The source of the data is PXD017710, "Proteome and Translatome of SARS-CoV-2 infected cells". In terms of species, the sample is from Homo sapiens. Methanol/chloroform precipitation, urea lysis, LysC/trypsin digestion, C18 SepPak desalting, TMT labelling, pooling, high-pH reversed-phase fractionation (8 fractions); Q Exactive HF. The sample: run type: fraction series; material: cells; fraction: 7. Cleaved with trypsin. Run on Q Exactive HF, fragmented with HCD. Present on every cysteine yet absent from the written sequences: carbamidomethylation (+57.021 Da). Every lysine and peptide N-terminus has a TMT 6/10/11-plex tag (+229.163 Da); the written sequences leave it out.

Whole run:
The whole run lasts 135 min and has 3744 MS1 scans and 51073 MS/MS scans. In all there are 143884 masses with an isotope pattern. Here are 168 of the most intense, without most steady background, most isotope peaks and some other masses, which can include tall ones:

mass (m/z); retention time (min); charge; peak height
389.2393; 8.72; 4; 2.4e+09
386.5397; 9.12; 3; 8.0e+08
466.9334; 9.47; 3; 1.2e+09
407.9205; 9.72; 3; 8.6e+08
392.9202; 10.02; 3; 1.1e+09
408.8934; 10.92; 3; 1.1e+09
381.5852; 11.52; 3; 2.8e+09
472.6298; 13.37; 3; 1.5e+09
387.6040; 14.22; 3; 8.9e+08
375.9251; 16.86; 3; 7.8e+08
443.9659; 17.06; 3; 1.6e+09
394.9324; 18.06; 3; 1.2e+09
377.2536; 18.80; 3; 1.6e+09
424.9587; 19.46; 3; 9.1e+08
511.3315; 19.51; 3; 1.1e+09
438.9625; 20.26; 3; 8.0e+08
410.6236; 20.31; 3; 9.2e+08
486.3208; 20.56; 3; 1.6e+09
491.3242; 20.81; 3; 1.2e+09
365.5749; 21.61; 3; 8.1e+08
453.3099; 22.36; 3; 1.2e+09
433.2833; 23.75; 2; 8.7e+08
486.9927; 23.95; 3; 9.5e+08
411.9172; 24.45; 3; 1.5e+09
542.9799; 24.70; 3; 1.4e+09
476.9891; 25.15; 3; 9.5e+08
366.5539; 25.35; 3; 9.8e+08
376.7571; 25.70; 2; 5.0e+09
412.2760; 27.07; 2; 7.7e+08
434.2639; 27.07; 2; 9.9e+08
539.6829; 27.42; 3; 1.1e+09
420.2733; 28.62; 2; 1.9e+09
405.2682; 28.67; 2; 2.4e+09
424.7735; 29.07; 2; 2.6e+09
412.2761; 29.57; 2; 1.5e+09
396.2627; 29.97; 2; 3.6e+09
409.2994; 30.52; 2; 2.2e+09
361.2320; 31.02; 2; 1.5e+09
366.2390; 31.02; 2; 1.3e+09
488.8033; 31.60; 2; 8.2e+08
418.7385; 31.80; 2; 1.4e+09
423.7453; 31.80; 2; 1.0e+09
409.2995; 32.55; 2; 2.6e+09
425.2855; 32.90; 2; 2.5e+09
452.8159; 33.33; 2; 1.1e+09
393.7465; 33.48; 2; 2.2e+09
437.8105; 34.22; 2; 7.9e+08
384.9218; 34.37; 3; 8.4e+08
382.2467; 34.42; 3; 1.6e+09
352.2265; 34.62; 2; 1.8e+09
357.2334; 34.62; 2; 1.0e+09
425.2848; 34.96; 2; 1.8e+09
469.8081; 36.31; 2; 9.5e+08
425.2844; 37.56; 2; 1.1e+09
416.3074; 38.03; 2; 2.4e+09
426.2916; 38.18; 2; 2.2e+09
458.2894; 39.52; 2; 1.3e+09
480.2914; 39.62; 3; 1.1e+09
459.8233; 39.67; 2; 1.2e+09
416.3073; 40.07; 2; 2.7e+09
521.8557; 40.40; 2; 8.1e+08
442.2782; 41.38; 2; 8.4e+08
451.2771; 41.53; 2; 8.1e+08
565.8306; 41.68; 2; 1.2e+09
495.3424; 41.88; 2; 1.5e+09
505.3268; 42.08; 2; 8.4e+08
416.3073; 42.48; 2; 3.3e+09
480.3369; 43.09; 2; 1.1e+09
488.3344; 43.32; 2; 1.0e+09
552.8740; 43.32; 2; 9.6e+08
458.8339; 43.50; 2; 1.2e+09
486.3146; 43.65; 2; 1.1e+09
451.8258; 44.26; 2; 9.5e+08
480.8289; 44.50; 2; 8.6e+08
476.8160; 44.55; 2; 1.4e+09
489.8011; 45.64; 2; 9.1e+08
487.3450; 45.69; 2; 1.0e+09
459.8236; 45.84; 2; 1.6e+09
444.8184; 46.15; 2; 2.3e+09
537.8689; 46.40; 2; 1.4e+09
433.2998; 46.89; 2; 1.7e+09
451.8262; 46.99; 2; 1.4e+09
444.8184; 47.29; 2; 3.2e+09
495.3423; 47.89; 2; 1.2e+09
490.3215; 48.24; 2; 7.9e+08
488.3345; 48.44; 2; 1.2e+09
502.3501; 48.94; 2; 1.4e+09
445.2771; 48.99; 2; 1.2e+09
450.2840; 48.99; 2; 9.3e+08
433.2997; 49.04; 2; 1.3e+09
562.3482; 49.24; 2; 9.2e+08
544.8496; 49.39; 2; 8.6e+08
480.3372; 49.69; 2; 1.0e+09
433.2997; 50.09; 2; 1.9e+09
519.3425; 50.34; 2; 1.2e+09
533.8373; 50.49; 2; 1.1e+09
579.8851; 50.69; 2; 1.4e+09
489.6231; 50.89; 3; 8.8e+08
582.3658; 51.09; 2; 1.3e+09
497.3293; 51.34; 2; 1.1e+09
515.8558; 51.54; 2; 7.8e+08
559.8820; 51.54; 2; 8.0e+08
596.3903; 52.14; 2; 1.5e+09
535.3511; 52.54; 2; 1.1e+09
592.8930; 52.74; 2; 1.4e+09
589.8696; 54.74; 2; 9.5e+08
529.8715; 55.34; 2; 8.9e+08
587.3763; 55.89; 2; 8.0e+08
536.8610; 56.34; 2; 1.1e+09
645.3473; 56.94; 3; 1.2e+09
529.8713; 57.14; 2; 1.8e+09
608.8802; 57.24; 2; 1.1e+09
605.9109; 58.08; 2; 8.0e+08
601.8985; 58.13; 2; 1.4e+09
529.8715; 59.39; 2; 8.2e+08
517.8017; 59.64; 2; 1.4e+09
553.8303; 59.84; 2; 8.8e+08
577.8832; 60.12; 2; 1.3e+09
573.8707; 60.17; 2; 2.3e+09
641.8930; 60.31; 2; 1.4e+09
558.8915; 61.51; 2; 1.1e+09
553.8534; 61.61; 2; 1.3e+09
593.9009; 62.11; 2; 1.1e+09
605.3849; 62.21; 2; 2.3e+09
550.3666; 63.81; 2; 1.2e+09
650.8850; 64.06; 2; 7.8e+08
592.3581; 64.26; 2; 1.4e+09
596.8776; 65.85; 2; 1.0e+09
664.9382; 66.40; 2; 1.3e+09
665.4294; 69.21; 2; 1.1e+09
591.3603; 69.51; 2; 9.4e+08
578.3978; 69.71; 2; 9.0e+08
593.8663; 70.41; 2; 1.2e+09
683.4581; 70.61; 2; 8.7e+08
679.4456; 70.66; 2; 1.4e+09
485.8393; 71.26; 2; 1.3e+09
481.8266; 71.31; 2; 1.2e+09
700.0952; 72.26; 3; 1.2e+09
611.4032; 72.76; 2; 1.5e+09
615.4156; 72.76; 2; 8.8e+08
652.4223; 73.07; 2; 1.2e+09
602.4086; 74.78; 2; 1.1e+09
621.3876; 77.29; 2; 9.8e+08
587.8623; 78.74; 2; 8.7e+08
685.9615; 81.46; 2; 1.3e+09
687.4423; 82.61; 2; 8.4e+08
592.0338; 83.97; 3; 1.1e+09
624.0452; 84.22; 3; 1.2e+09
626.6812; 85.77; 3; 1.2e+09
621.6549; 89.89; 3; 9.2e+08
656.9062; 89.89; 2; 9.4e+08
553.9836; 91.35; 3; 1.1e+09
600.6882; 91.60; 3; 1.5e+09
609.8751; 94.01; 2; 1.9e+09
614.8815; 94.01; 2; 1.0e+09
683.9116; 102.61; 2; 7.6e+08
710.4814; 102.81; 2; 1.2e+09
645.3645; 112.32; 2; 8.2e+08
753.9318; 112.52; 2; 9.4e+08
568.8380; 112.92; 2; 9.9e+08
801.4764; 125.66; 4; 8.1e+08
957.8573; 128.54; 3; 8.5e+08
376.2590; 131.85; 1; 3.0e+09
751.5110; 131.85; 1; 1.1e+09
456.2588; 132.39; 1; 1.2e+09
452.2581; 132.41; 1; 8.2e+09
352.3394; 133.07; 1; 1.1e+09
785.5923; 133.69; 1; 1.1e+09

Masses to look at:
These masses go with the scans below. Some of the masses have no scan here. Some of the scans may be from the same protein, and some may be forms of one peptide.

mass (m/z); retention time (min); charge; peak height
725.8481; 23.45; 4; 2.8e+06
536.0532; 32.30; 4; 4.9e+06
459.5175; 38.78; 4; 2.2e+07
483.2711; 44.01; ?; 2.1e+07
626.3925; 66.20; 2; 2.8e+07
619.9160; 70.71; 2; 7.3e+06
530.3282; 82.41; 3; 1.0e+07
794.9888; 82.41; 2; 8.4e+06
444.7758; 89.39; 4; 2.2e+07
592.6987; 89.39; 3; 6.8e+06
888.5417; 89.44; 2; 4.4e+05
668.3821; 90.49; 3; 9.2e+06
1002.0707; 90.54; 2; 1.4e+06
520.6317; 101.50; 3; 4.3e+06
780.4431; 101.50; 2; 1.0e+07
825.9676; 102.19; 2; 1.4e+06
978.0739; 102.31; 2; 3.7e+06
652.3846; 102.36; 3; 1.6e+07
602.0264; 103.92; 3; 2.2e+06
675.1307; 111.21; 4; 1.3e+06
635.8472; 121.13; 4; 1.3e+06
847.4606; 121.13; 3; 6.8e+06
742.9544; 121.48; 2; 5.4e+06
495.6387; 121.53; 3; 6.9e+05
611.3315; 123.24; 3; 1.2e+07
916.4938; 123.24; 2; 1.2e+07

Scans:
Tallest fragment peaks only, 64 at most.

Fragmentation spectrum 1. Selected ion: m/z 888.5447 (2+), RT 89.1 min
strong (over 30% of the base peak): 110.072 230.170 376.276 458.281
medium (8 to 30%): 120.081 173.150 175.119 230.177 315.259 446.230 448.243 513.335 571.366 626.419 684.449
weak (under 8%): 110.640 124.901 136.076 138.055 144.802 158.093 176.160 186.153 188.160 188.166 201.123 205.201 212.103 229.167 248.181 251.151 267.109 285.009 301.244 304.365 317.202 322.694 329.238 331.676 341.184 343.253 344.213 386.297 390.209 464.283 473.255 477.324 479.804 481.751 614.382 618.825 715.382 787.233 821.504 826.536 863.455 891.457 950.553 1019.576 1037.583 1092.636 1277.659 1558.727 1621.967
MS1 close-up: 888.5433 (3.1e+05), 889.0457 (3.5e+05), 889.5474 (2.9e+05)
Ranking:
1. LDLIHESILHK | confident, 99%
From: Eukaryotic translation initiation factor 4 gamma 2 (EIF4G2, P78344)
What each peak is: imm. H = 110.07; cleaved tag = 230.17; a1+ = 315.26; b1+ = 343.25; y1+ = 376.28; b2+ = 458.28; y2+ = 513.34; b3+ = 571.37; y3+ = 626.42; b4+ = 684.45; b5+ = 821.50; y5+ = 826.54; b6+ = 950.55; b7-H2O+ = 1019.58; b7+ = 1037.58; y7+ = 1092.64

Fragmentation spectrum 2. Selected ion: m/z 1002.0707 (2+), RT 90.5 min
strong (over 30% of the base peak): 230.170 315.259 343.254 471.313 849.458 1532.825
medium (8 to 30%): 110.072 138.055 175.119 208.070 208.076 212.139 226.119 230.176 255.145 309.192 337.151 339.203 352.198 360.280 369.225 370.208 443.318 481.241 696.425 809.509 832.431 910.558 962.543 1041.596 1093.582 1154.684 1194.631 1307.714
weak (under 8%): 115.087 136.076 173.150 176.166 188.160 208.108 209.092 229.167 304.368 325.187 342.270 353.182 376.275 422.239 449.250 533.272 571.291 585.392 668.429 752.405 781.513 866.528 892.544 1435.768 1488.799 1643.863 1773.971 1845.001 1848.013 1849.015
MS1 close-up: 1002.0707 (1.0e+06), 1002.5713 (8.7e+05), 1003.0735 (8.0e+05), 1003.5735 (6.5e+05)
Ranking:
1. LQPQITMIPPSAQPPR | confident, 99%
From: Eukaryotic translation initiation factor 4 gamma 2 (EIF4G2, P78344)
What each peak is: y1+ = 175.12; internal QP = 226.12; cleaved tag = 230.17; y2-NH3+ = 255.15; a1+ = 315.26; internal PQI = 339.20; b1+ = 343.25; y3-NH3+ = 352.20; internal PPSA = 353.18; y3+ = 369.23; a2+ = 443.32; b2+ = 471.31; internal PPSAQ = 481.24; internal PQITM = 571.29; a4+ = 668.43; b4+ = 696.43; y7+ = 752.41; a5+ = 781.51; b5+ = 809.51; y8-NH3+ = 832.43; y8+ = 849.46; b6-H2O+ = 892.54; b6+ = 910.56; y9+ = 962.54; b7+ = 1041.60; y10+ = 1093.58; b8+ = 1154.68; y11+ = 1194.63; y12+ = 1307.71; y13+ = 1435.77; y14+ = 1532.83; y15-NH3+ = 1643.86

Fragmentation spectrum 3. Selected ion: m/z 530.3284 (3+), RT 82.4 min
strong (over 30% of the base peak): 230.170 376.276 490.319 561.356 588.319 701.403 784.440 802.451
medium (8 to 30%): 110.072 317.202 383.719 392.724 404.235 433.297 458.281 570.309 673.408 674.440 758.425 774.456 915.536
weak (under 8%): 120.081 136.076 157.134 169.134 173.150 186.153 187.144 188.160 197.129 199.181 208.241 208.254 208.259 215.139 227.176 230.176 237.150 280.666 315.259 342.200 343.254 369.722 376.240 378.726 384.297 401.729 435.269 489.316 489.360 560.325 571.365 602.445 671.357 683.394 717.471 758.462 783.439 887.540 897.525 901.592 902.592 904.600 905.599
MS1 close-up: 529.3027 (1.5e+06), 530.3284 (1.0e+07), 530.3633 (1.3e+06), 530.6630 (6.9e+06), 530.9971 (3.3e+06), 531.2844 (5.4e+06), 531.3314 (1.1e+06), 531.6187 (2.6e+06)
Ranking:
1. SSPSLTILAGGK | confident, 99%
From: Delta-1-pyrroline-5-carboxylate dehydrogenase, mitochondrial (ALDH4A1, P30038)
What each peak is: internal LT-CO = 187.14; internal LT-H2O = 197.13; internal IL-CO = 199.18; internal LT = 215.14; internal IL = 227.18; cleaved tag = 230.17; y3-NH3++ = 237.15; b1+ = 317.20; a2+ = 376.24; y1+ = 376.28; b2+ = 404.24; y2+ = 433.30; y3+ = 490.32; a4+ = 560.33; y4+ = 561.36; b4-H2O+ = 570.31; b4+ = 588.32; a5+ = 673.41; y5+ = 674.44; b5-H2O+ = 683.39; b5+ = 701.40; a6+ = 774.46; b6-H2O+ = 784.44; b6+ = 802.45; a7+ = 887.54; b7-H2O+ = 897.53; b7+ = 915.54

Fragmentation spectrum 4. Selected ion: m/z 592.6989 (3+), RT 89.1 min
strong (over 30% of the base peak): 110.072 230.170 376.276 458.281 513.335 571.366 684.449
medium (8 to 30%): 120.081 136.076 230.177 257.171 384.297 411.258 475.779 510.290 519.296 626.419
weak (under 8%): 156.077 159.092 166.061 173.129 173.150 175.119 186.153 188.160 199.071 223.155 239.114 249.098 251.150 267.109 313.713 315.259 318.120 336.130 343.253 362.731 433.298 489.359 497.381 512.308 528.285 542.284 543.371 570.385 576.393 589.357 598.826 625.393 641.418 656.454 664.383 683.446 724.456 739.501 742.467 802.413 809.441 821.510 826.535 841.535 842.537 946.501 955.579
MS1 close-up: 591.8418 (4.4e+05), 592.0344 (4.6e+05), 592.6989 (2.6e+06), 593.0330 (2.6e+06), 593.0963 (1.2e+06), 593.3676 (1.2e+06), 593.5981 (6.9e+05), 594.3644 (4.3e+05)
Same neutral mass as scan 1, at another charge and at about the same time. Recurring here: scan 1's b2+, b3+, b4+, b5+, y1+, y2+, y3+ and y5+.
Ranking:
1. LDLIHESILHK | confident, 99%
From: Eukaryotic translation initiation factor 4 gamma 2 (EIF4G2, P78344)
What each peak is: imm. H = 110.07; internal IH-CO = 223.16; cleaved tag = 230.17; internal HE-CO = 239.11; internal HE-H2O = 249.10; internal IH = 251.15; y2++ = 257.17; internal HE = 267.11; y3++ = 313.71; a1+ = 315.26; b1+ = 343.25; y1+ = 376.28; b5++ = 411.26; b2+ = 458.28; b6++ = 475.78; b7-H2O++ = 510.29; y2+ = 513.34; b7++ = 519.30; a3+ = 543.37; b3+ = 571.37; y3+ = 626.42; a4+ = 656.45; b4+ = 684.45; y4+ = 739.50; b5+ = 821.51; y5+ = 826.54; y6+ = 955.58

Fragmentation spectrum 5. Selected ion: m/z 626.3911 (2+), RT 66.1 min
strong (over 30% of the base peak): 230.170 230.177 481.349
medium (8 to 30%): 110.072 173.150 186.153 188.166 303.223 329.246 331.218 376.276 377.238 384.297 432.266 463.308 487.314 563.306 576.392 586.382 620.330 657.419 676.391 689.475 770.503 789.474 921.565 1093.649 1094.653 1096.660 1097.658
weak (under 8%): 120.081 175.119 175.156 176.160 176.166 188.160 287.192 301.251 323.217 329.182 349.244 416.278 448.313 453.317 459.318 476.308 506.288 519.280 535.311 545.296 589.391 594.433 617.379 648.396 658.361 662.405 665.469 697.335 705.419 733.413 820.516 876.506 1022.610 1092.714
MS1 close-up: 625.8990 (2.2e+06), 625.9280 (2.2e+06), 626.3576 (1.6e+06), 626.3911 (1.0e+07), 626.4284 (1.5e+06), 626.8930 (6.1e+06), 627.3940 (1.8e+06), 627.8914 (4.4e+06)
Ranking:
1. TTMLLSK | confident, 99%
From: Dynactin subunit 3 (DCTN3, O75935)
What each peak is: cleaved tag = 230.17; a1+ = 303.22; b1+ = 331.22; y1+ = 376.28; b2+ = 432.27; y2+ = 463.31; a3+ = 535.31; b3-H2O+ = 545.30; b3+ = 563.31; y3+ = 576.39; a4+ = 648.40; b4+ = 676.39; y4+ = 689.48; b5+ = 789.47; y5+ = 820.52; b6+ = 876.51; y6+ = 921.57

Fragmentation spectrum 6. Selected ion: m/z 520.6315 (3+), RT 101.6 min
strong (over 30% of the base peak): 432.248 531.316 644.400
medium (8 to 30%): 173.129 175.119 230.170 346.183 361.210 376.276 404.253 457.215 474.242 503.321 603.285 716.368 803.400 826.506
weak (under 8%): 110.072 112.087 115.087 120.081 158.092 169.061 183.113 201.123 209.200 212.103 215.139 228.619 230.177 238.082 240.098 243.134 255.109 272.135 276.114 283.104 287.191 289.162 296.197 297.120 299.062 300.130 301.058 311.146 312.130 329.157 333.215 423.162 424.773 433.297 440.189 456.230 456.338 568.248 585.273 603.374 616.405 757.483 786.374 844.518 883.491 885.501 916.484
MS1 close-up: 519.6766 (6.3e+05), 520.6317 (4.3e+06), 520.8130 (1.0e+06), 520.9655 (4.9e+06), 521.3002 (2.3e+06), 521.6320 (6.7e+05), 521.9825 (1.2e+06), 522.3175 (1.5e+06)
Ranking:
1. MAVILSLEQGNR | confident, 99%
From: TP53-binding protein 1 (TP53BP1, Q12888)
What each peak is: imm. R-NH3 = 112.09; y1-NH3+ = 158.09; internal LS-CO = 173.13; y1+ = 175.12; internal LS-H2O = 183.11; internal LS = 201.12; internal LE-CO = 215.14; cleaved tag = 230.17; internal LE = 243.13; y2-NH3+ = 272.14; y2+ = 289.16; internal QGN = 300.13; y3-NH3+ = 329.16; a1+ = 333.22; y3+ = 346.18; b1+ = 361.21; a2+ = 404.25; b2+ = 432.25; y4-H2O+ = 456.23; y4-NH3+ = 457.22; y4+ = 474.24; a3+ = 503.32; b3+ = 531.32; y5-H2O+ = 585.27; y5+ = 603.29; a4+ = 616.41; b4+ = 644.40; y6+ = 716.37; b5+ = 757.48; y7-NH3+ = 786.37; y7+ = 803.40; b6-H2O+ = 826.51; b6+ = 844.52; y8+ = 916.48

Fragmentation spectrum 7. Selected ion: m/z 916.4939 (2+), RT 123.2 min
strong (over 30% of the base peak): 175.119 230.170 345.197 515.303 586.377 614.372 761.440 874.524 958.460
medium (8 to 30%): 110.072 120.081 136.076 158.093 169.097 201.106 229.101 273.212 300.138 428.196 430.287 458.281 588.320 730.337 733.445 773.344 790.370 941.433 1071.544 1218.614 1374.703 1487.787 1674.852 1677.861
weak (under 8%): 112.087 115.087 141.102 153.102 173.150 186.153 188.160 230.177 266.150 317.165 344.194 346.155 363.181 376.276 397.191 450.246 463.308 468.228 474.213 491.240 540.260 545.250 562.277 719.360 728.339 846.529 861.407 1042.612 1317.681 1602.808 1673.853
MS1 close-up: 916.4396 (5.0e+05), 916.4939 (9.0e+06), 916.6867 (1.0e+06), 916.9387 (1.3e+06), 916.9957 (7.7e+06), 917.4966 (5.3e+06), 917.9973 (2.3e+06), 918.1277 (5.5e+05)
Ranking:
1. DLGVFIPAPMAQGMR | confident, 99%
From: Eukaryotic translation initiation factor 4 gamma 2 (EIF4G2, P78344)
What each peak is: imm. R-NH3 = 112.09; imm. F = 120.08; internal PA-CO = 141.10; y1-NH3+ = 158.09; internal PA = 169.10; y1+ = 175.12; internal PM-CO = 201.11; internal PM = 229.10; cleaved tag = 230.17; internal PAP = 266.15; internal APM = 300.14; b1+ = 345.20; y3-NH3+ = 346.16; y3+ = 363.18; internal PAPM = 397.19; internal PMAQ = 428.20; a2+ = 430.29; b2+ = 458.28; internal PAPMA = 468.23; y4-NH3+ = 474.21; y4+ = 491.24; b3+ = 515.30; y5-NH3+ = 545.25; y5+ = 562.28; a4+ = 586.38; b4+ = 614.37; a5+ = 733.45; b5+ = 761.44; y7-NH3+ = 773.34; y7+ = 790.37; a6+ = 846.53; y8+ = 861.41; b6+ = 874.52; y9-NH3+ = 941.43; y9+ = 958.46; b8+ = 1042.61; y10+ = 1071.54; y11+ = 1218.61; y12+ = 1317.68; y13+ = 1374.70; y14+ = 1487.79

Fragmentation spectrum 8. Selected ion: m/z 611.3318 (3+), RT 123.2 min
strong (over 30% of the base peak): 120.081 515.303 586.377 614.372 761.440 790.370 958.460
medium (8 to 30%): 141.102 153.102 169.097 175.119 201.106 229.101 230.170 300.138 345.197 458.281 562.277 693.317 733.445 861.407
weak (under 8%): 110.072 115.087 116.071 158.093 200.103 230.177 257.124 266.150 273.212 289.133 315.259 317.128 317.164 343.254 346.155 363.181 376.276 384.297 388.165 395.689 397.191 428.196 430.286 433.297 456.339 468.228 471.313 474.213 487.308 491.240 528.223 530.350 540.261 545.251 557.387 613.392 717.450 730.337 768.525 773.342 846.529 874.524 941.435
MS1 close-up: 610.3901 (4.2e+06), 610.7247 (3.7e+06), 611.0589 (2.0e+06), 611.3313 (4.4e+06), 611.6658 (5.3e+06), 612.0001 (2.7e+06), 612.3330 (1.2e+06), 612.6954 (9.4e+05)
The same neutral mass as scan 7, in a different charge state and at about the same time. Recurring here: scan 7's b6+, y1+, y3+, y4+, y5+, y7+, y8+ and y9+.
Ranking:
1. DLGVFIPAPMAQGMR | confident, 99%
From: Eukaryotic translation initiation factor 4 gamma 2 (EIF4G2, P78344)
What each peak is: imm. F = 120.08; internal PA-CO = 141.10; y1-NH3+ = 158.09; internal PA = 169.10; y1+ = 175.12; internal AQ = 200.10; internal PM-CO = 201.11; internal PM = 229.10; cleaved tag = 230.17; internal AQG = 257.12; internal PAP = 266.15; y2-NH3+ = 289.13; internal APM = 300.14; internal QGM = 317.13; b1+ = 345.20; y3-NH3+ = 346.16; y3+ = 363.18; internal MAQG = 388.17; y7++ = 395.69; internal PAPM = 397.19; internal PMAQ = 428.20; a2+ = 430.29; b2+ = 458.28; internal PAPMA = 468.23; y4-NH3+ = 474.21; a3+ = 487.31; y4+ = 491.24; b3+ = 515.30; y5-NH3+ = 545.25; y5+ = 562.28; a4+ = 586.38; b4+ = 614.37; y6+ = 693.32; a5+ = 733.45; b5+ = 761.44; y7-NH3+ = 773.34; y7+ = 790.37; a6+ = 846.53; y8+ = 861.41; b6+ = 874.52; y9-NH3+ = 941.44; y9+ = 958.46

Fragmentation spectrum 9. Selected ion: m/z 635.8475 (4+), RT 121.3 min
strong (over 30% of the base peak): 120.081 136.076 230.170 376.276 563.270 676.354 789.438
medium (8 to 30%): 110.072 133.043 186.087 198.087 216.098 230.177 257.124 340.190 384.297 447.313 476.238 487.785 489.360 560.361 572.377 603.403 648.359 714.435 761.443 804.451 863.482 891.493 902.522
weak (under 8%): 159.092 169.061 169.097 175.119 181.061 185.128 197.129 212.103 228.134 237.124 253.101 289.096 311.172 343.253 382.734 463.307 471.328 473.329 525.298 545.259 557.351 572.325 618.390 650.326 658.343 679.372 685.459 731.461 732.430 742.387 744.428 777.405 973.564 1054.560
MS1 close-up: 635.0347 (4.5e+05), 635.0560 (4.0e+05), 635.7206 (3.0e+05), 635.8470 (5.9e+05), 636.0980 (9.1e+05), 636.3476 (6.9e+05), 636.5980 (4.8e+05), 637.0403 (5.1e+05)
Ranking:
1. MDSLLIAGQINTYCQNIK | confident, 99%
From: Eukaryotic translation initiation factor 3 subunit H (EIF3H, O15372)
What each peak is: imm. C(cam) = 133.04; imm. Y = 136.08; internal IA = 185.13; internal GQ = 186.09; internal NT-H2O = 198.09; internal NT = 216.10; internal IN = 228.13; cleaved tag = 230.17; internal AGQ = 257.12; internal CQ = 289.10; y1+ = 376.28; b2+ = 476.24; y2+ = 489.36; b3-H2O+ = 545.26; b3+ = 563.27; y3+ = 603.40; a4+ = 648.36; b4-H2O+ = 658.34; b4+ = 676.35; y4-NH3+ = 714.44; y4+ = 731.46; a5+ = 761.44; b5+ = 789.44; y5+ = 891.49; b6+ = 902.52; b7+ = 973.56; y6+ = 1054.56

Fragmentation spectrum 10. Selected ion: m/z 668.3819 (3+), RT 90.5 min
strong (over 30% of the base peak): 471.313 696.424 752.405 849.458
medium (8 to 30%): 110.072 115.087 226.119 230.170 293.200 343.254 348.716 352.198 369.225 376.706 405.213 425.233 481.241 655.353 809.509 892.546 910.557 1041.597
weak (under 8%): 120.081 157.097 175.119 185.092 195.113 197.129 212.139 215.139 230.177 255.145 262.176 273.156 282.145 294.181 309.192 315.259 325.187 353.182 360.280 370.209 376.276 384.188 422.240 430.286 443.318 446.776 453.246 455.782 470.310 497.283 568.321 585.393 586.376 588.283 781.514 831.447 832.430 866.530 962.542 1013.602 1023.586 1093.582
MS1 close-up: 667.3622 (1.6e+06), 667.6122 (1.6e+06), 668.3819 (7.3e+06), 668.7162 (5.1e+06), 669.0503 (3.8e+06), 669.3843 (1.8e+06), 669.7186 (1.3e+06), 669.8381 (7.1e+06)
The same neutral mass as scan 2, in a different charge state and at about the same time. Recurring here: scan 2's b6+, b7+, y1+, y3+, y7+, y8+, y9+ and y10+.
Ranking:
1. LQPQITMIPPSAQPPR | confident, 99%
From: Eukaryotic translation initiation factor 4 gamma 2 (EIF4G2, P78344)
What each peak is: internal PS-CO = 157.10; y1+ = 175.12; internal PS = 185.09; internal PP = 195.11; internal IT-H2O = 197.13; internal IT = 215.14; internal QP = 226.12; cleaved tag = 230.17; y2-NH3+ = 255.15; internal PPS = 282.15; a1+ = 315.26; b1+ = 343.25; y3-NH3+ = 352.20; internal PPSA = 353.18; y3+ = 369.23; y7++ = 376.71; internal PSAQ = 384.19; y8++ = 425.23; a2+ = 443.32; b2+ = 471.31; internal PPSAQ = 481.24; y4+ = 497.28; y5+ = 568.32; y6+ = 655.35; b4+ = 696.42; y7+ = 752.41; a5+ = 781.51; b5+ = 809.51; y8-H2O+ = 831.45; y8-NH3+ = 832.43; y8+ = 849.46; b6-H2O+ = 892.55; b6+ = 910.56; y9+ = 962.54; a7+ = 1013.60; b7-H2O+ = 1023.59; b7+ = 1041.60; y10+ = 1093.58

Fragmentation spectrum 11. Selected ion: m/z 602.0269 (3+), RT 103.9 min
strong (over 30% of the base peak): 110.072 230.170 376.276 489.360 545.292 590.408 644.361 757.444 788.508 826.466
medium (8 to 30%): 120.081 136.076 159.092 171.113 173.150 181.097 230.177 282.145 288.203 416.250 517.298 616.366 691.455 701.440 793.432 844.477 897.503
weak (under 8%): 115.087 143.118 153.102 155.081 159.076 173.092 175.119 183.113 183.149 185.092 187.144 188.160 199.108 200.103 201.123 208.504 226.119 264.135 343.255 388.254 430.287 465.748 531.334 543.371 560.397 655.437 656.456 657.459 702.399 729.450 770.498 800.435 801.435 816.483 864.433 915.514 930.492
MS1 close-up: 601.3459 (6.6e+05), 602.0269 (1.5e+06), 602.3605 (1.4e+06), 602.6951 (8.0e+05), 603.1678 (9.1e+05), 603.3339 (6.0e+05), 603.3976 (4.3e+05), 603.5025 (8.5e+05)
Ranking:
1. WEVLSATPTTIK | confident, 99%
From: Transcription factor Sp3 (SP3, Q02447)
What each peak is: internal AT-H2O = 155.08; internal SA = 159.08; imm. W = 159.09; internal TP-CO = 171.11; internal AT = 173.09; internal TP-H2O = 181.10; internal LS-H2O = 183.11; internal TP = 199.11; internal LS = 201.12; cleaved tag = 230.17; y1+ = 376.28; a1+ = 388.25; b1+ = 416.25; y2+ = 489.36; a2+ = 517.30; b2+ = 545.29; y3+ = 590.41; a3+ = 616.37; b3+ = 644.36; y4+ = 691.46; a4+ = 729.45; b4+ = 757.44; y5-H2O+ = 770.50; y5+ = 788.51; a5+ = 816.48; b5-H2O+ = 826.47; b5+ = 844.48; b6-H2O+ = 897.50; b6+ = 915.51

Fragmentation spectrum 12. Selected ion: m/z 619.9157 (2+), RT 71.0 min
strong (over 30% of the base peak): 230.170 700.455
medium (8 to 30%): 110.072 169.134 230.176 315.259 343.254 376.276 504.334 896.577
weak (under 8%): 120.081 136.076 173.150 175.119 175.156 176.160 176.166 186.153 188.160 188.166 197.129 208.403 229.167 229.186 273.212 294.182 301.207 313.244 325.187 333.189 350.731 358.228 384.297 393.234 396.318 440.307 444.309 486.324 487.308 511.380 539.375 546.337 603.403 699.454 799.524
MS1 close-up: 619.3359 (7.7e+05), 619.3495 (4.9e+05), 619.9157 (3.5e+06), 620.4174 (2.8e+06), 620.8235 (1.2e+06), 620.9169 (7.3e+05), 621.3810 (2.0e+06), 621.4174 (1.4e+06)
Ranking:
1. IPVPVQK | confident, 99%
From: Pre-mRNA-splicing factor 38B (PRPF38B, Q5VTL8)
What each peak is: internal PV-CO = 169.13; internal PV = 197.13; cleaved tag = 230.17; internal PVP = 294.18; a1+ = 315.26; internal PVQ = 325.19; b1+ = 343.25; y4++ = 350.73; y1+ = 376.28; b2+ = 440.31; y2-H2O+ = 486.32; y2-NH3+ = 487.31; y2+ = 504.33; a3+ = 511.38; b3+ = 539.38; y3+ = 603.40; y4+ = 700.46; y5+ = 799.52; y6+ = 896.58

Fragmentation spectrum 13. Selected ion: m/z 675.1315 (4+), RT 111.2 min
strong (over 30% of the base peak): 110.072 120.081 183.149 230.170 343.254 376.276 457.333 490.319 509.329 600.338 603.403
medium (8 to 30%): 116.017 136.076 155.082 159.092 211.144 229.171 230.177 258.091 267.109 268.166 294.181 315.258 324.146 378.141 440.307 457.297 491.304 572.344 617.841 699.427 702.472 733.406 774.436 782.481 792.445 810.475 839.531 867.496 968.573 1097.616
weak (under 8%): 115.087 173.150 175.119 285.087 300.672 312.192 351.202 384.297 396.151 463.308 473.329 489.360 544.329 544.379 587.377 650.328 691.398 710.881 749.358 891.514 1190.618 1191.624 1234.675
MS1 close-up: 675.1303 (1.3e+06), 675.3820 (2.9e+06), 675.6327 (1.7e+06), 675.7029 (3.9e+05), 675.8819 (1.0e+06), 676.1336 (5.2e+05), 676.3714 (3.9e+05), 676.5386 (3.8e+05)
Ranking:
1. LPCPLGPLTVWHEEHVLNK | confident, 99%
From: Disks large-associated protein 5 (DLGAP5, Q15398)
What each peak is: imm. H = 110.07; internal GP = 155.08; imm. W = 159.09; internal PL-CO = 183.15; internal PL = 211.14; cleaved tag = 230.17; internal PC = 258.09; internal HE = 267.11; internal PLG = 268.17; internal PLT-H2O = 294.18; internal PLT = 312.19; a1+ = 315.26; internal WH = 324.15; b1+ = 343.25; y1+ = 376.28; internal HEE-H2O = 378.14; internal HEE = 396.15; b2+ = 440.31; y2+ = 490.32; a3+ = 572.34; b3+ = 600.34; y3+ = 603.40; y8++ = 617.84; y4+ = 702.47; y9++ = 710.88; a5+ = 782.48; b5+ = 810.48; y5+ = 839.53; b6+ = 867.50; y6+ = 968.57; y7+ = 1097.62; y8+ = 1234.68
Likely co-fragmented peptide: NISFTVWDVGGQDK (3+, m/z 675.37): b2+ = 457.30; y2+ = 491.30; b3+ = 544.33; b4+ = 691.40; y5+ = 733.41; b5+ = 792.45; b6+ = 891.51

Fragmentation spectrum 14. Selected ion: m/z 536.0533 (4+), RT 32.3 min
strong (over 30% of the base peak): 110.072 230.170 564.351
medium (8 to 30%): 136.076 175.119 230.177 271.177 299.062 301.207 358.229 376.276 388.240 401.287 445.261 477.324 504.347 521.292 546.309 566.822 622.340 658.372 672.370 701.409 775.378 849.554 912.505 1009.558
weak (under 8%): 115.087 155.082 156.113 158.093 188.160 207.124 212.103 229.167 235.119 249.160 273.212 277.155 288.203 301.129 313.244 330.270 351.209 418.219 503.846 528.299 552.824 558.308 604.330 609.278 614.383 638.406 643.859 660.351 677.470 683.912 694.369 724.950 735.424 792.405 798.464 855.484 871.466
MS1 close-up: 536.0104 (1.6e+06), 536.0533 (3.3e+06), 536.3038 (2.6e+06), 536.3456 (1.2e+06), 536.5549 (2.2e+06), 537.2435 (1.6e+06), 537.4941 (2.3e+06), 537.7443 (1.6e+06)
Ranking:
1. ASGTNDKPGGPHYILR | confident, 99%
From: Delta-1-pyrroline-5-carboxylate dehydrogenase, mitochondrial (ALDH4A1, P30038)
What each peak is: imm. H = 110.07; imm. Y = 136.08; internal PG = 155.08; y1-NH3+ = 158.09; y1+ = 175.12; internal PH-CO = 207.12; internal PGG = 212.10; cleaved tag = 230.17; internal PH = 235.12; internal YI-CO = 249.16; y2-NH3+ = 271.18; a1+ = 273.21; internal YI = 277.16; y2+ = 288.20; internal HY = 301.13; b1+ = 301.21; y5++ = 351.21; b2+ = 388.24; y3+ = 401.29; b3+ = 445.26; b4-H2O+ = 528.30; b4+ = 546.31; b7-NH3++ = 558.31; y4+ = 564.35; b7++ = 566.82; internal PGGPHY = 609.28; b9++ = 643.86; b5+ = 660.35; b10++ = 672.37; y10++ = 683.91; y5+ = 701.41; b6+ = 775.38; y6+ = 798.46; y7+ = 855.48; y8+ = 912.51; y9+ = 1009.56

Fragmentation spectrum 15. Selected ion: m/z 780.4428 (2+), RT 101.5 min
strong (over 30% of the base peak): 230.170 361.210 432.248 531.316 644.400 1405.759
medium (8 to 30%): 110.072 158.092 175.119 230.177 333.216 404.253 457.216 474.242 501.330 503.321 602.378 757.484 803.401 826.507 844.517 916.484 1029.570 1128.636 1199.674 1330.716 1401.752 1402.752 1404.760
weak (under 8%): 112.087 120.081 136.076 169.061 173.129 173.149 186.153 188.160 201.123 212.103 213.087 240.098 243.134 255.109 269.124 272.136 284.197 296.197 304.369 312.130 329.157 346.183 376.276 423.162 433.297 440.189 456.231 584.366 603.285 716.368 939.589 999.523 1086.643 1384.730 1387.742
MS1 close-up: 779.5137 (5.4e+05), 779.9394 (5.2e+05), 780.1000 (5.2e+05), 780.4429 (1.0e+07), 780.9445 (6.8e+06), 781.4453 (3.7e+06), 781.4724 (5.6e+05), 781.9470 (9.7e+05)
The same neutral mass as scan 6, in a different charge state and at about the same time. Shared peaks include scan 6's b6+, y1+, y3+, y4+, y5+, y6+, y7+ and y8+.
Ranking:
1. MAVILSLEQGNR | confident, 99%
From: TP53-binding protein 1 (TP53BP1, Q12888)
What each peak is: imm. R-NH3 = 112.09; y1-NH3+ = 158.09; internal LS-CO = 173.13; y1+ = 175.12; internal LS = 201.12; cleaved tag = 230.17; internal LE = 243.13; y2-NH3+ = 272.14; internal AVI = 284.20; y3-NH3+ = 329.16; a1+ = 333.22; y3+ = 346.18; b1+ = 361.21; a2+ = 404.25; b2+ = 432.25; y4-H2O+ = 456.23; y4-NH3+ = 457.22; y4+ = 474.24; a3+ = 503.32; b3+ = 531.32; y5+ = 603.29; b4+ = 644.40; y6+ = 716.37; b5+ = 757.48; y7+ = 803.40; b6-H2O+ = 826.51; b6+ = 844.52; y8+ = 916.48; b7-H2O+ = 939.59; y9+ = 1029.57; b8+ = 1086.64; y10+ = 1128.64; y11+ = 1199.67

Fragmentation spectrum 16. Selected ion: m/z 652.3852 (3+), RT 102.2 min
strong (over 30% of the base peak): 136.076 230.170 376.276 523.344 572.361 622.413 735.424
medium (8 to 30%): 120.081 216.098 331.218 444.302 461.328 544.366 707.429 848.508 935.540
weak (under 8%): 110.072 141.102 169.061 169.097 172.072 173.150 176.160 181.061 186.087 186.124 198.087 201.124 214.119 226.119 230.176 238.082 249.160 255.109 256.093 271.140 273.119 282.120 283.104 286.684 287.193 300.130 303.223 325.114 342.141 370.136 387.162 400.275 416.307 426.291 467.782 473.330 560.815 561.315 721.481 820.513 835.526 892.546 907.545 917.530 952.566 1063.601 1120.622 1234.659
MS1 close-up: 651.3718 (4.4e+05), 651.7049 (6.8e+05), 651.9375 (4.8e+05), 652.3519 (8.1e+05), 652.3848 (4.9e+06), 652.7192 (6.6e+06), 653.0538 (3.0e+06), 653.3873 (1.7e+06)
Ranking:
1. TLQYLSQGNVVFK | confident, 99%
From: Small ribosomal subunit protein mS25 (MRPS25, P82663)
What each peak is: imm. F = 120.08; imm. Y = 136.08; internal GN = 172.07; internal QG = 186.09; internal NV-CO = 186.12; internal SQ-H2O = 198.09; internal LS = 201.12; internal NV = 214.12; internal SQ = 216.10; cleaved tag = 230.17; internal SQG-H2O = 255.11; internal GNV = 271.14; internal SQG = 273.12; internal QGN = 300.13; a1+ = 303.22; b1+ = 331.22; y1+ = 376.28; internal SQGN = 387.16; a2+ = 416.31; b2-H2O+ = 426.29; b2+ = 444.30; y2+ = 523.34; a3+ = 544.37; b3+ = 572.36; y3+ = 622.41; a4+ = 707.43; y4+ = 721.48; b4+ = 735.42; a5+ = 820.51; y5+ = 835.53; b5+ = 848.51; y6+ = 892.55; a6+ = 907.55; b6-H2O+ = 917.53; b6+ = 935.54; b7+ = 1063.60; b8+ = 1120.62; b9+ = 1234.66

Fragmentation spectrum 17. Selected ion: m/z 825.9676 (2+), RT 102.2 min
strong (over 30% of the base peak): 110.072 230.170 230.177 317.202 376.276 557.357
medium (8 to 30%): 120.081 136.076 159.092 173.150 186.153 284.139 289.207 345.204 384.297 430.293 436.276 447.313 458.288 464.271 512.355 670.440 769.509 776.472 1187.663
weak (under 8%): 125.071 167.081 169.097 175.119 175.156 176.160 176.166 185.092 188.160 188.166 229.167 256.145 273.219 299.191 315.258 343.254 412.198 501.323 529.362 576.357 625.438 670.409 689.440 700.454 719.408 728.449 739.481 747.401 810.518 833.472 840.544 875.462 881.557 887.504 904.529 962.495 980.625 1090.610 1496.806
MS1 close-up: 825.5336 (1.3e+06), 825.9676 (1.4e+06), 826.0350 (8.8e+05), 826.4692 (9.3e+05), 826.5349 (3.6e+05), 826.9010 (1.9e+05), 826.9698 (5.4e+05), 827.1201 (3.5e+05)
Ranking:
1. SFPWQSLEAK | confident, 99%
From: Putative protein N-methyltransferase FAM86B1 (FAM86B1, Q8N7N1) (or a close relative)
What each peak is: imm. F = 120.08; imm. W = 159.09; cleaved tag = 230.17; a1+ = 289.21; b1+ = 317.20; y1+ = 376.28; internal PWQ = 412.20; a2+ = 436.28; y2+ = 447.31; b2+ = 464.27; y3+ = 576.36; y4+ = 689.44; a4+ = 719.41; b4+ = 747.40; y5+ = 776.47; b5+ = 875.46; y6-NH3+ = 887.50; y6+ = 904.53; b6+ = 962.50; y7+ = 1090.61; y8+ = 1187.66

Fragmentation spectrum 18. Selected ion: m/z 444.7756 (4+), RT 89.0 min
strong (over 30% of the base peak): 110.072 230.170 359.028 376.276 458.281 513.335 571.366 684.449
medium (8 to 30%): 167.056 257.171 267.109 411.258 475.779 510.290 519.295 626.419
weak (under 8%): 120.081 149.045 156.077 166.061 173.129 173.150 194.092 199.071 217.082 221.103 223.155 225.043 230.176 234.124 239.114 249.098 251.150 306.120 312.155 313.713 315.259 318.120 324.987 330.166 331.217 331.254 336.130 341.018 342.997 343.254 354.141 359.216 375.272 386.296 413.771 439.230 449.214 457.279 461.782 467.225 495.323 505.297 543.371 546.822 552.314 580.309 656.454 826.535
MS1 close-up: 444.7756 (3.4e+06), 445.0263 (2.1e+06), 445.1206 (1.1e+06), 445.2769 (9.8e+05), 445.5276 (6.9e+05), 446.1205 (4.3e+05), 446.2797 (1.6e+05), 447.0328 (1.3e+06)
The same neutral mass as scan 1, in a different charge state and at about the same time. Recurring here: that scan's b1+, b2+, b3+, b4+, y1+, y2+, y3+ and y5+.
Ranking:
1. LDLIHESILHK | confident, 99%
From: Eukaryotic translation initiation factor 4 gamma 2 (EIF4G2, P78344)
What each peak is: imm. H = 110.07; internal ES-H2O = 199.07; internal ES = 217.08; internal IH-CO = 223.16; cleaved tag = 230.17; internal HE-CO = 239.11; internal HE-H2O = 249.10; internal IH = 251.15; y2++ = 257.17; internal HE = 267.11; internal ESI-H2O = 312.16; y3++ = 313.71; a1+ = 315.26; internal ESI = 330.17; internal HES-H2O = 336.13; b1+ = 343.25; internal HES = 354.14; y10++++ = 359.22; y1+ = 376.28; b5++ = 411.26; y5++ = 413.77; b2+ = 458.28; internal IHES = 467.23; b6++ = 475.78; y2-H2O+ = 495.32; b7-H2O++ = 510.29; y2+ = 513.34; b7++ = 519.30; a3+ = 543.37; y7++ = 546.82; b3+ = 571.37; y3+ = 626.42; a4+ = 656.45; b4+ = 684.45; y5+ = 826.54

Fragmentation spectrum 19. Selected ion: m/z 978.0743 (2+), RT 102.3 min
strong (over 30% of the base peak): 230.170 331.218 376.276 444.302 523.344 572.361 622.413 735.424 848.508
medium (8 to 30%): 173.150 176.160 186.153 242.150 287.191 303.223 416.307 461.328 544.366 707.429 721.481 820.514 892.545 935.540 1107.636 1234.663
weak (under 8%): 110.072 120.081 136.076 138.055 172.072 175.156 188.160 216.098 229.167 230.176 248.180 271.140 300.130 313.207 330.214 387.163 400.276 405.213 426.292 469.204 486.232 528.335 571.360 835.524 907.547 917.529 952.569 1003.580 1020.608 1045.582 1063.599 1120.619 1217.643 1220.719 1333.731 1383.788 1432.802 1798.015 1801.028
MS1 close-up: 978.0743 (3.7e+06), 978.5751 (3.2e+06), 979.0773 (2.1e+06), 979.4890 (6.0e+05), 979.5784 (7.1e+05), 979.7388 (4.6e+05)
The same neutral mass as scan 16, in a different charge state and at about the same time. Recurring here: that scan's b8+, b9+, y1+, y2+, y3+, y4+, y5+ and y6+.
Ranking:
1. TLQYLSQGNVVFK | confident, 99%
From: Small ribosomal subunit protein mS25 (MRPS25, P82663)
What each peak is: imm. F = 120.08; imm. Y = 136.08; internal GN = 172.07; internal SQ = 216.10; cleaved tag = 230.17; internal LQ = 242.15; internal GNV = 271.14; internal QGN = 300.13; a1+ = 303.22; b1+ = 331.22; y1+ = 376.28; internal SQGN = 387.16; internal LQY = 405.21; a2+ = 416.31; b2-H2O+ = 426.29; b2+ = 444.30; y2+ = 523.34; a3+ = 544.37; b3+ = 572.36; y3+ = 622.41; a4+ = 707.43; y4+ = 721.48; b4+ = 735.42; a5+ = 820.51; y5+ = 835.52; b5+ = 848.51; y6+ = 892.55; a6+ = 907.55; b6-H2O+ = 917.53; b6+ = 935.54; y7-NH3+ = 1003.58; y7+ = 1020.61; b7-H2O+ = 1045.58; b7+ = 1063.60; y8+ = 1107.64; b8+ = 1120.62; b9-NH3+ = 1217.64; y9+ = 1220.72; b9+ = 1234.66; b10+ = 1333.73; y10+ = 1383.79; b11+ = 1432.80

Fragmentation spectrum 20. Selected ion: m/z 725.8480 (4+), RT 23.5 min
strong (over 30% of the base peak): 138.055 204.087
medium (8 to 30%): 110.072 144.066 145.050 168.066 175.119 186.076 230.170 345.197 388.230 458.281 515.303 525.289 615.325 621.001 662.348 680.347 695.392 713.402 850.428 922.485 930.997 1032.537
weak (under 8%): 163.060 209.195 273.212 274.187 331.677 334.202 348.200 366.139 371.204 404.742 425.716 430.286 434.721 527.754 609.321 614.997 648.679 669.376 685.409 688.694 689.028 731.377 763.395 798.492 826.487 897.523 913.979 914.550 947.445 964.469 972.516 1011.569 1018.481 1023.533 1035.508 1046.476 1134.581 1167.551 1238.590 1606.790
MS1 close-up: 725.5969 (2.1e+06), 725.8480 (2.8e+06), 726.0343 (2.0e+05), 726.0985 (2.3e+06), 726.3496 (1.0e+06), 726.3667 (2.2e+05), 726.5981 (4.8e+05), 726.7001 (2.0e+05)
Ranking:
1. DLGPTLANSTHHNVR with an N-glycan of about 1038 Da, composition not settled, taking the precursor as the M+1 isotope peak | probable, 90%
From: Lysosomal acid glucosylceramidase (GBA1, P04062)
What each peak is: imm. H = 110.07; oxonium HexNAc fragment = 138.06; oxonium HexNAc fragment = 144.07; oxonium HexNAc-2H2O = 168.07; y1+ = 175.12; oxonium HexNAc-H2O = 186.08; oxonium HexNAc = 204.09; cleaved tag = 230.17; y2+ = 274.19; y5++ = 331.68; b1+ = 345.20; oxonium HexHexNAc = 366.14; y3-NH3+ = 371.20; y3+ = 388.23; y7++ = 425.72; a2+ = 430.29; b2+ = 458.28; b3+ = 515.30; y4+ = 525.29; Y0+++ = 621.00; y5+ = 662.35; a5+ = 685.41; Y1+++ = 688.69; Y1+++ iso1 = 689.03; b5-H2O+ = 695.39; b5+ = 713.40; y6+ = 763.40; a6+ = 798.49; b6+ = 826.49; y7+ = 850.43; b7+ = 897.52; Y0++ = 931.00; y8-NH3+ = 947.45; y8+ = 964.47; b8+ = 1011.57; y9-NH3+ = 1018.48; Y1++ = 1032.54; y9+ = 1035.51

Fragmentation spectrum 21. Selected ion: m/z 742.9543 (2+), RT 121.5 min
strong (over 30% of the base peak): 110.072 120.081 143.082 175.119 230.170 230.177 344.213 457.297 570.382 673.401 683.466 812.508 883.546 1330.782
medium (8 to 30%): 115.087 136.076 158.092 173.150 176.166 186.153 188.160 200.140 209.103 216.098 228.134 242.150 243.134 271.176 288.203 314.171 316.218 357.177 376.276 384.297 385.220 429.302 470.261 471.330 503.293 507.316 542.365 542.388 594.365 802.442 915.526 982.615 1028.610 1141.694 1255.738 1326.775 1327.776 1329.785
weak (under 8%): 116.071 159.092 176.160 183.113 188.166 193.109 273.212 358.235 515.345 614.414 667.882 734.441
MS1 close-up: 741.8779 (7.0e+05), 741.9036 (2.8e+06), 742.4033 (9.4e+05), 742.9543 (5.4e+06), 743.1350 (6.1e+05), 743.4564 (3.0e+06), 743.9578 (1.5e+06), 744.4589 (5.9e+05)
Ranking:
1. NLIIEAVTNLR | confident, 99%
From: General transcription factor 3C polypeptide 1 (GTF3C1, Q12789)
What each peak is: y1-NH3+ = 158.09; y1+ = 175.12; internal NL-CO = 200.14; internal TN = 216.10; internal NL = 228.13; cleaved tag = 230.17; internal IE = 243.13; y2-NH3+ = 271.18; y2+ = 288.20; internal IEA = 314.17; a1+ = 316.22; b1+ = 344.21; y3-NH3+ = 385.22; a2+ = 429.30; b2+ = 457.30; y4+ = 503.29; a3+ = 542.39; b3+ = 570.38; y6+ = 673.40; b4+ = 683.47; precursor-NH3++ = 734.44; y7+ = 802.44; b5+ = 812.51; b6+ = 883.55; y8+ = 915.53; b7+ = 982.62; y9+ = 1028.61; y10+ = 1141.69

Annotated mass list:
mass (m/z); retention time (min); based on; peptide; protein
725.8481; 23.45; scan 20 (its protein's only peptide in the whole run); DLGPTLANSTHHNVR carrying about 1038 Da of N-glycan of unsettled composition, taking the precursor as the M+1 isotope peak; GBA1 (rests on one peptide)
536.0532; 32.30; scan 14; ASGTNDKPGGPHYILR; ALDH4A1
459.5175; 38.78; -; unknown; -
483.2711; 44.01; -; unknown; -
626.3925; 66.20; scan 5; TTMLLSK; DCTN3
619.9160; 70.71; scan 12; IPVPVQK; PRPF38B
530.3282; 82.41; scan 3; SSPSLTILAGGK; ALDH4A1
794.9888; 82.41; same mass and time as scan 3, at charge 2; SSPSLTILAGGK; ALDH4A1
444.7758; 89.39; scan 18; LDLIHESILHK; EIF4G2
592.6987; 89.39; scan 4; LDLIHESILHK; EIF4G2
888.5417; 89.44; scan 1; LDLIHESILHK; EIF4G2
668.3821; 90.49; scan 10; LQPQITMIPPSAQPPR; EIF4G2
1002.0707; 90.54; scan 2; LQPQITMIPPSAQPPR; EIF4G2
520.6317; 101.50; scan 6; MAVILSLEQGNR; TP53BP1
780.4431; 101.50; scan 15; MAVILSLEQGNR; TP53BP1
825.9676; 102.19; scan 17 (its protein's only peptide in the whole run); SFPWQSLEAK; FAM86B1 (or a close relative) (rests on one peptide)
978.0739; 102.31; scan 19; TLQYLSQGNVVFK; MRPS25
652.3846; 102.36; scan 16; TLQYLSQGNVVFK; MRPS25
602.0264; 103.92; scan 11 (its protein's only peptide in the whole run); WEVLSATPTTIK; SP3 (rests on one peptide)
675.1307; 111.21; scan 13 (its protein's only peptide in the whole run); LPCPLGPLTVWHEEHVLNK; DLGAP5 (rests on one peptide)
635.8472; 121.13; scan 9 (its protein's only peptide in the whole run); MDSLLIAGQINTYCQNIK; EIF3H (rests on one peptide)
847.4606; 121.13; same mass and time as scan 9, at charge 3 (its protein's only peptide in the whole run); MDSLLIAGQINTYCQNIK; EIF3H (rests on one peptide)
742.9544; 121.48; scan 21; NLIIEAVTNLR; GTF3C1
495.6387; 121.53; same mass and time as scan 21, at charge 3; NLIIEAVTNLR; GTF3C1
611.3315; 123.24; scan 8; DLGVFIPAPMAQGMR; EIF4G2
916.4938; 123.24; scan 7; DLGVFIPAPMAQGMR; EIF4G2

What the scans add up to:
- Scans 1, 2, 4, 7, 8, 10 and 18: 3 peptides of Eukaryotic translation initiation factor 4 gamma 2 (EIF4G2, P78344). These scans cover residues 220-230, 333-347 and 490-505 of its 907 residues.
- Scans 3 and 14: 2 peptides of Delta-1-pyrroline-5-carboxylate dehydrogenase, mitochondrial (ALDH4A1, P30038). These scans cover residues 409-420 and 525-540 of its 563 residues.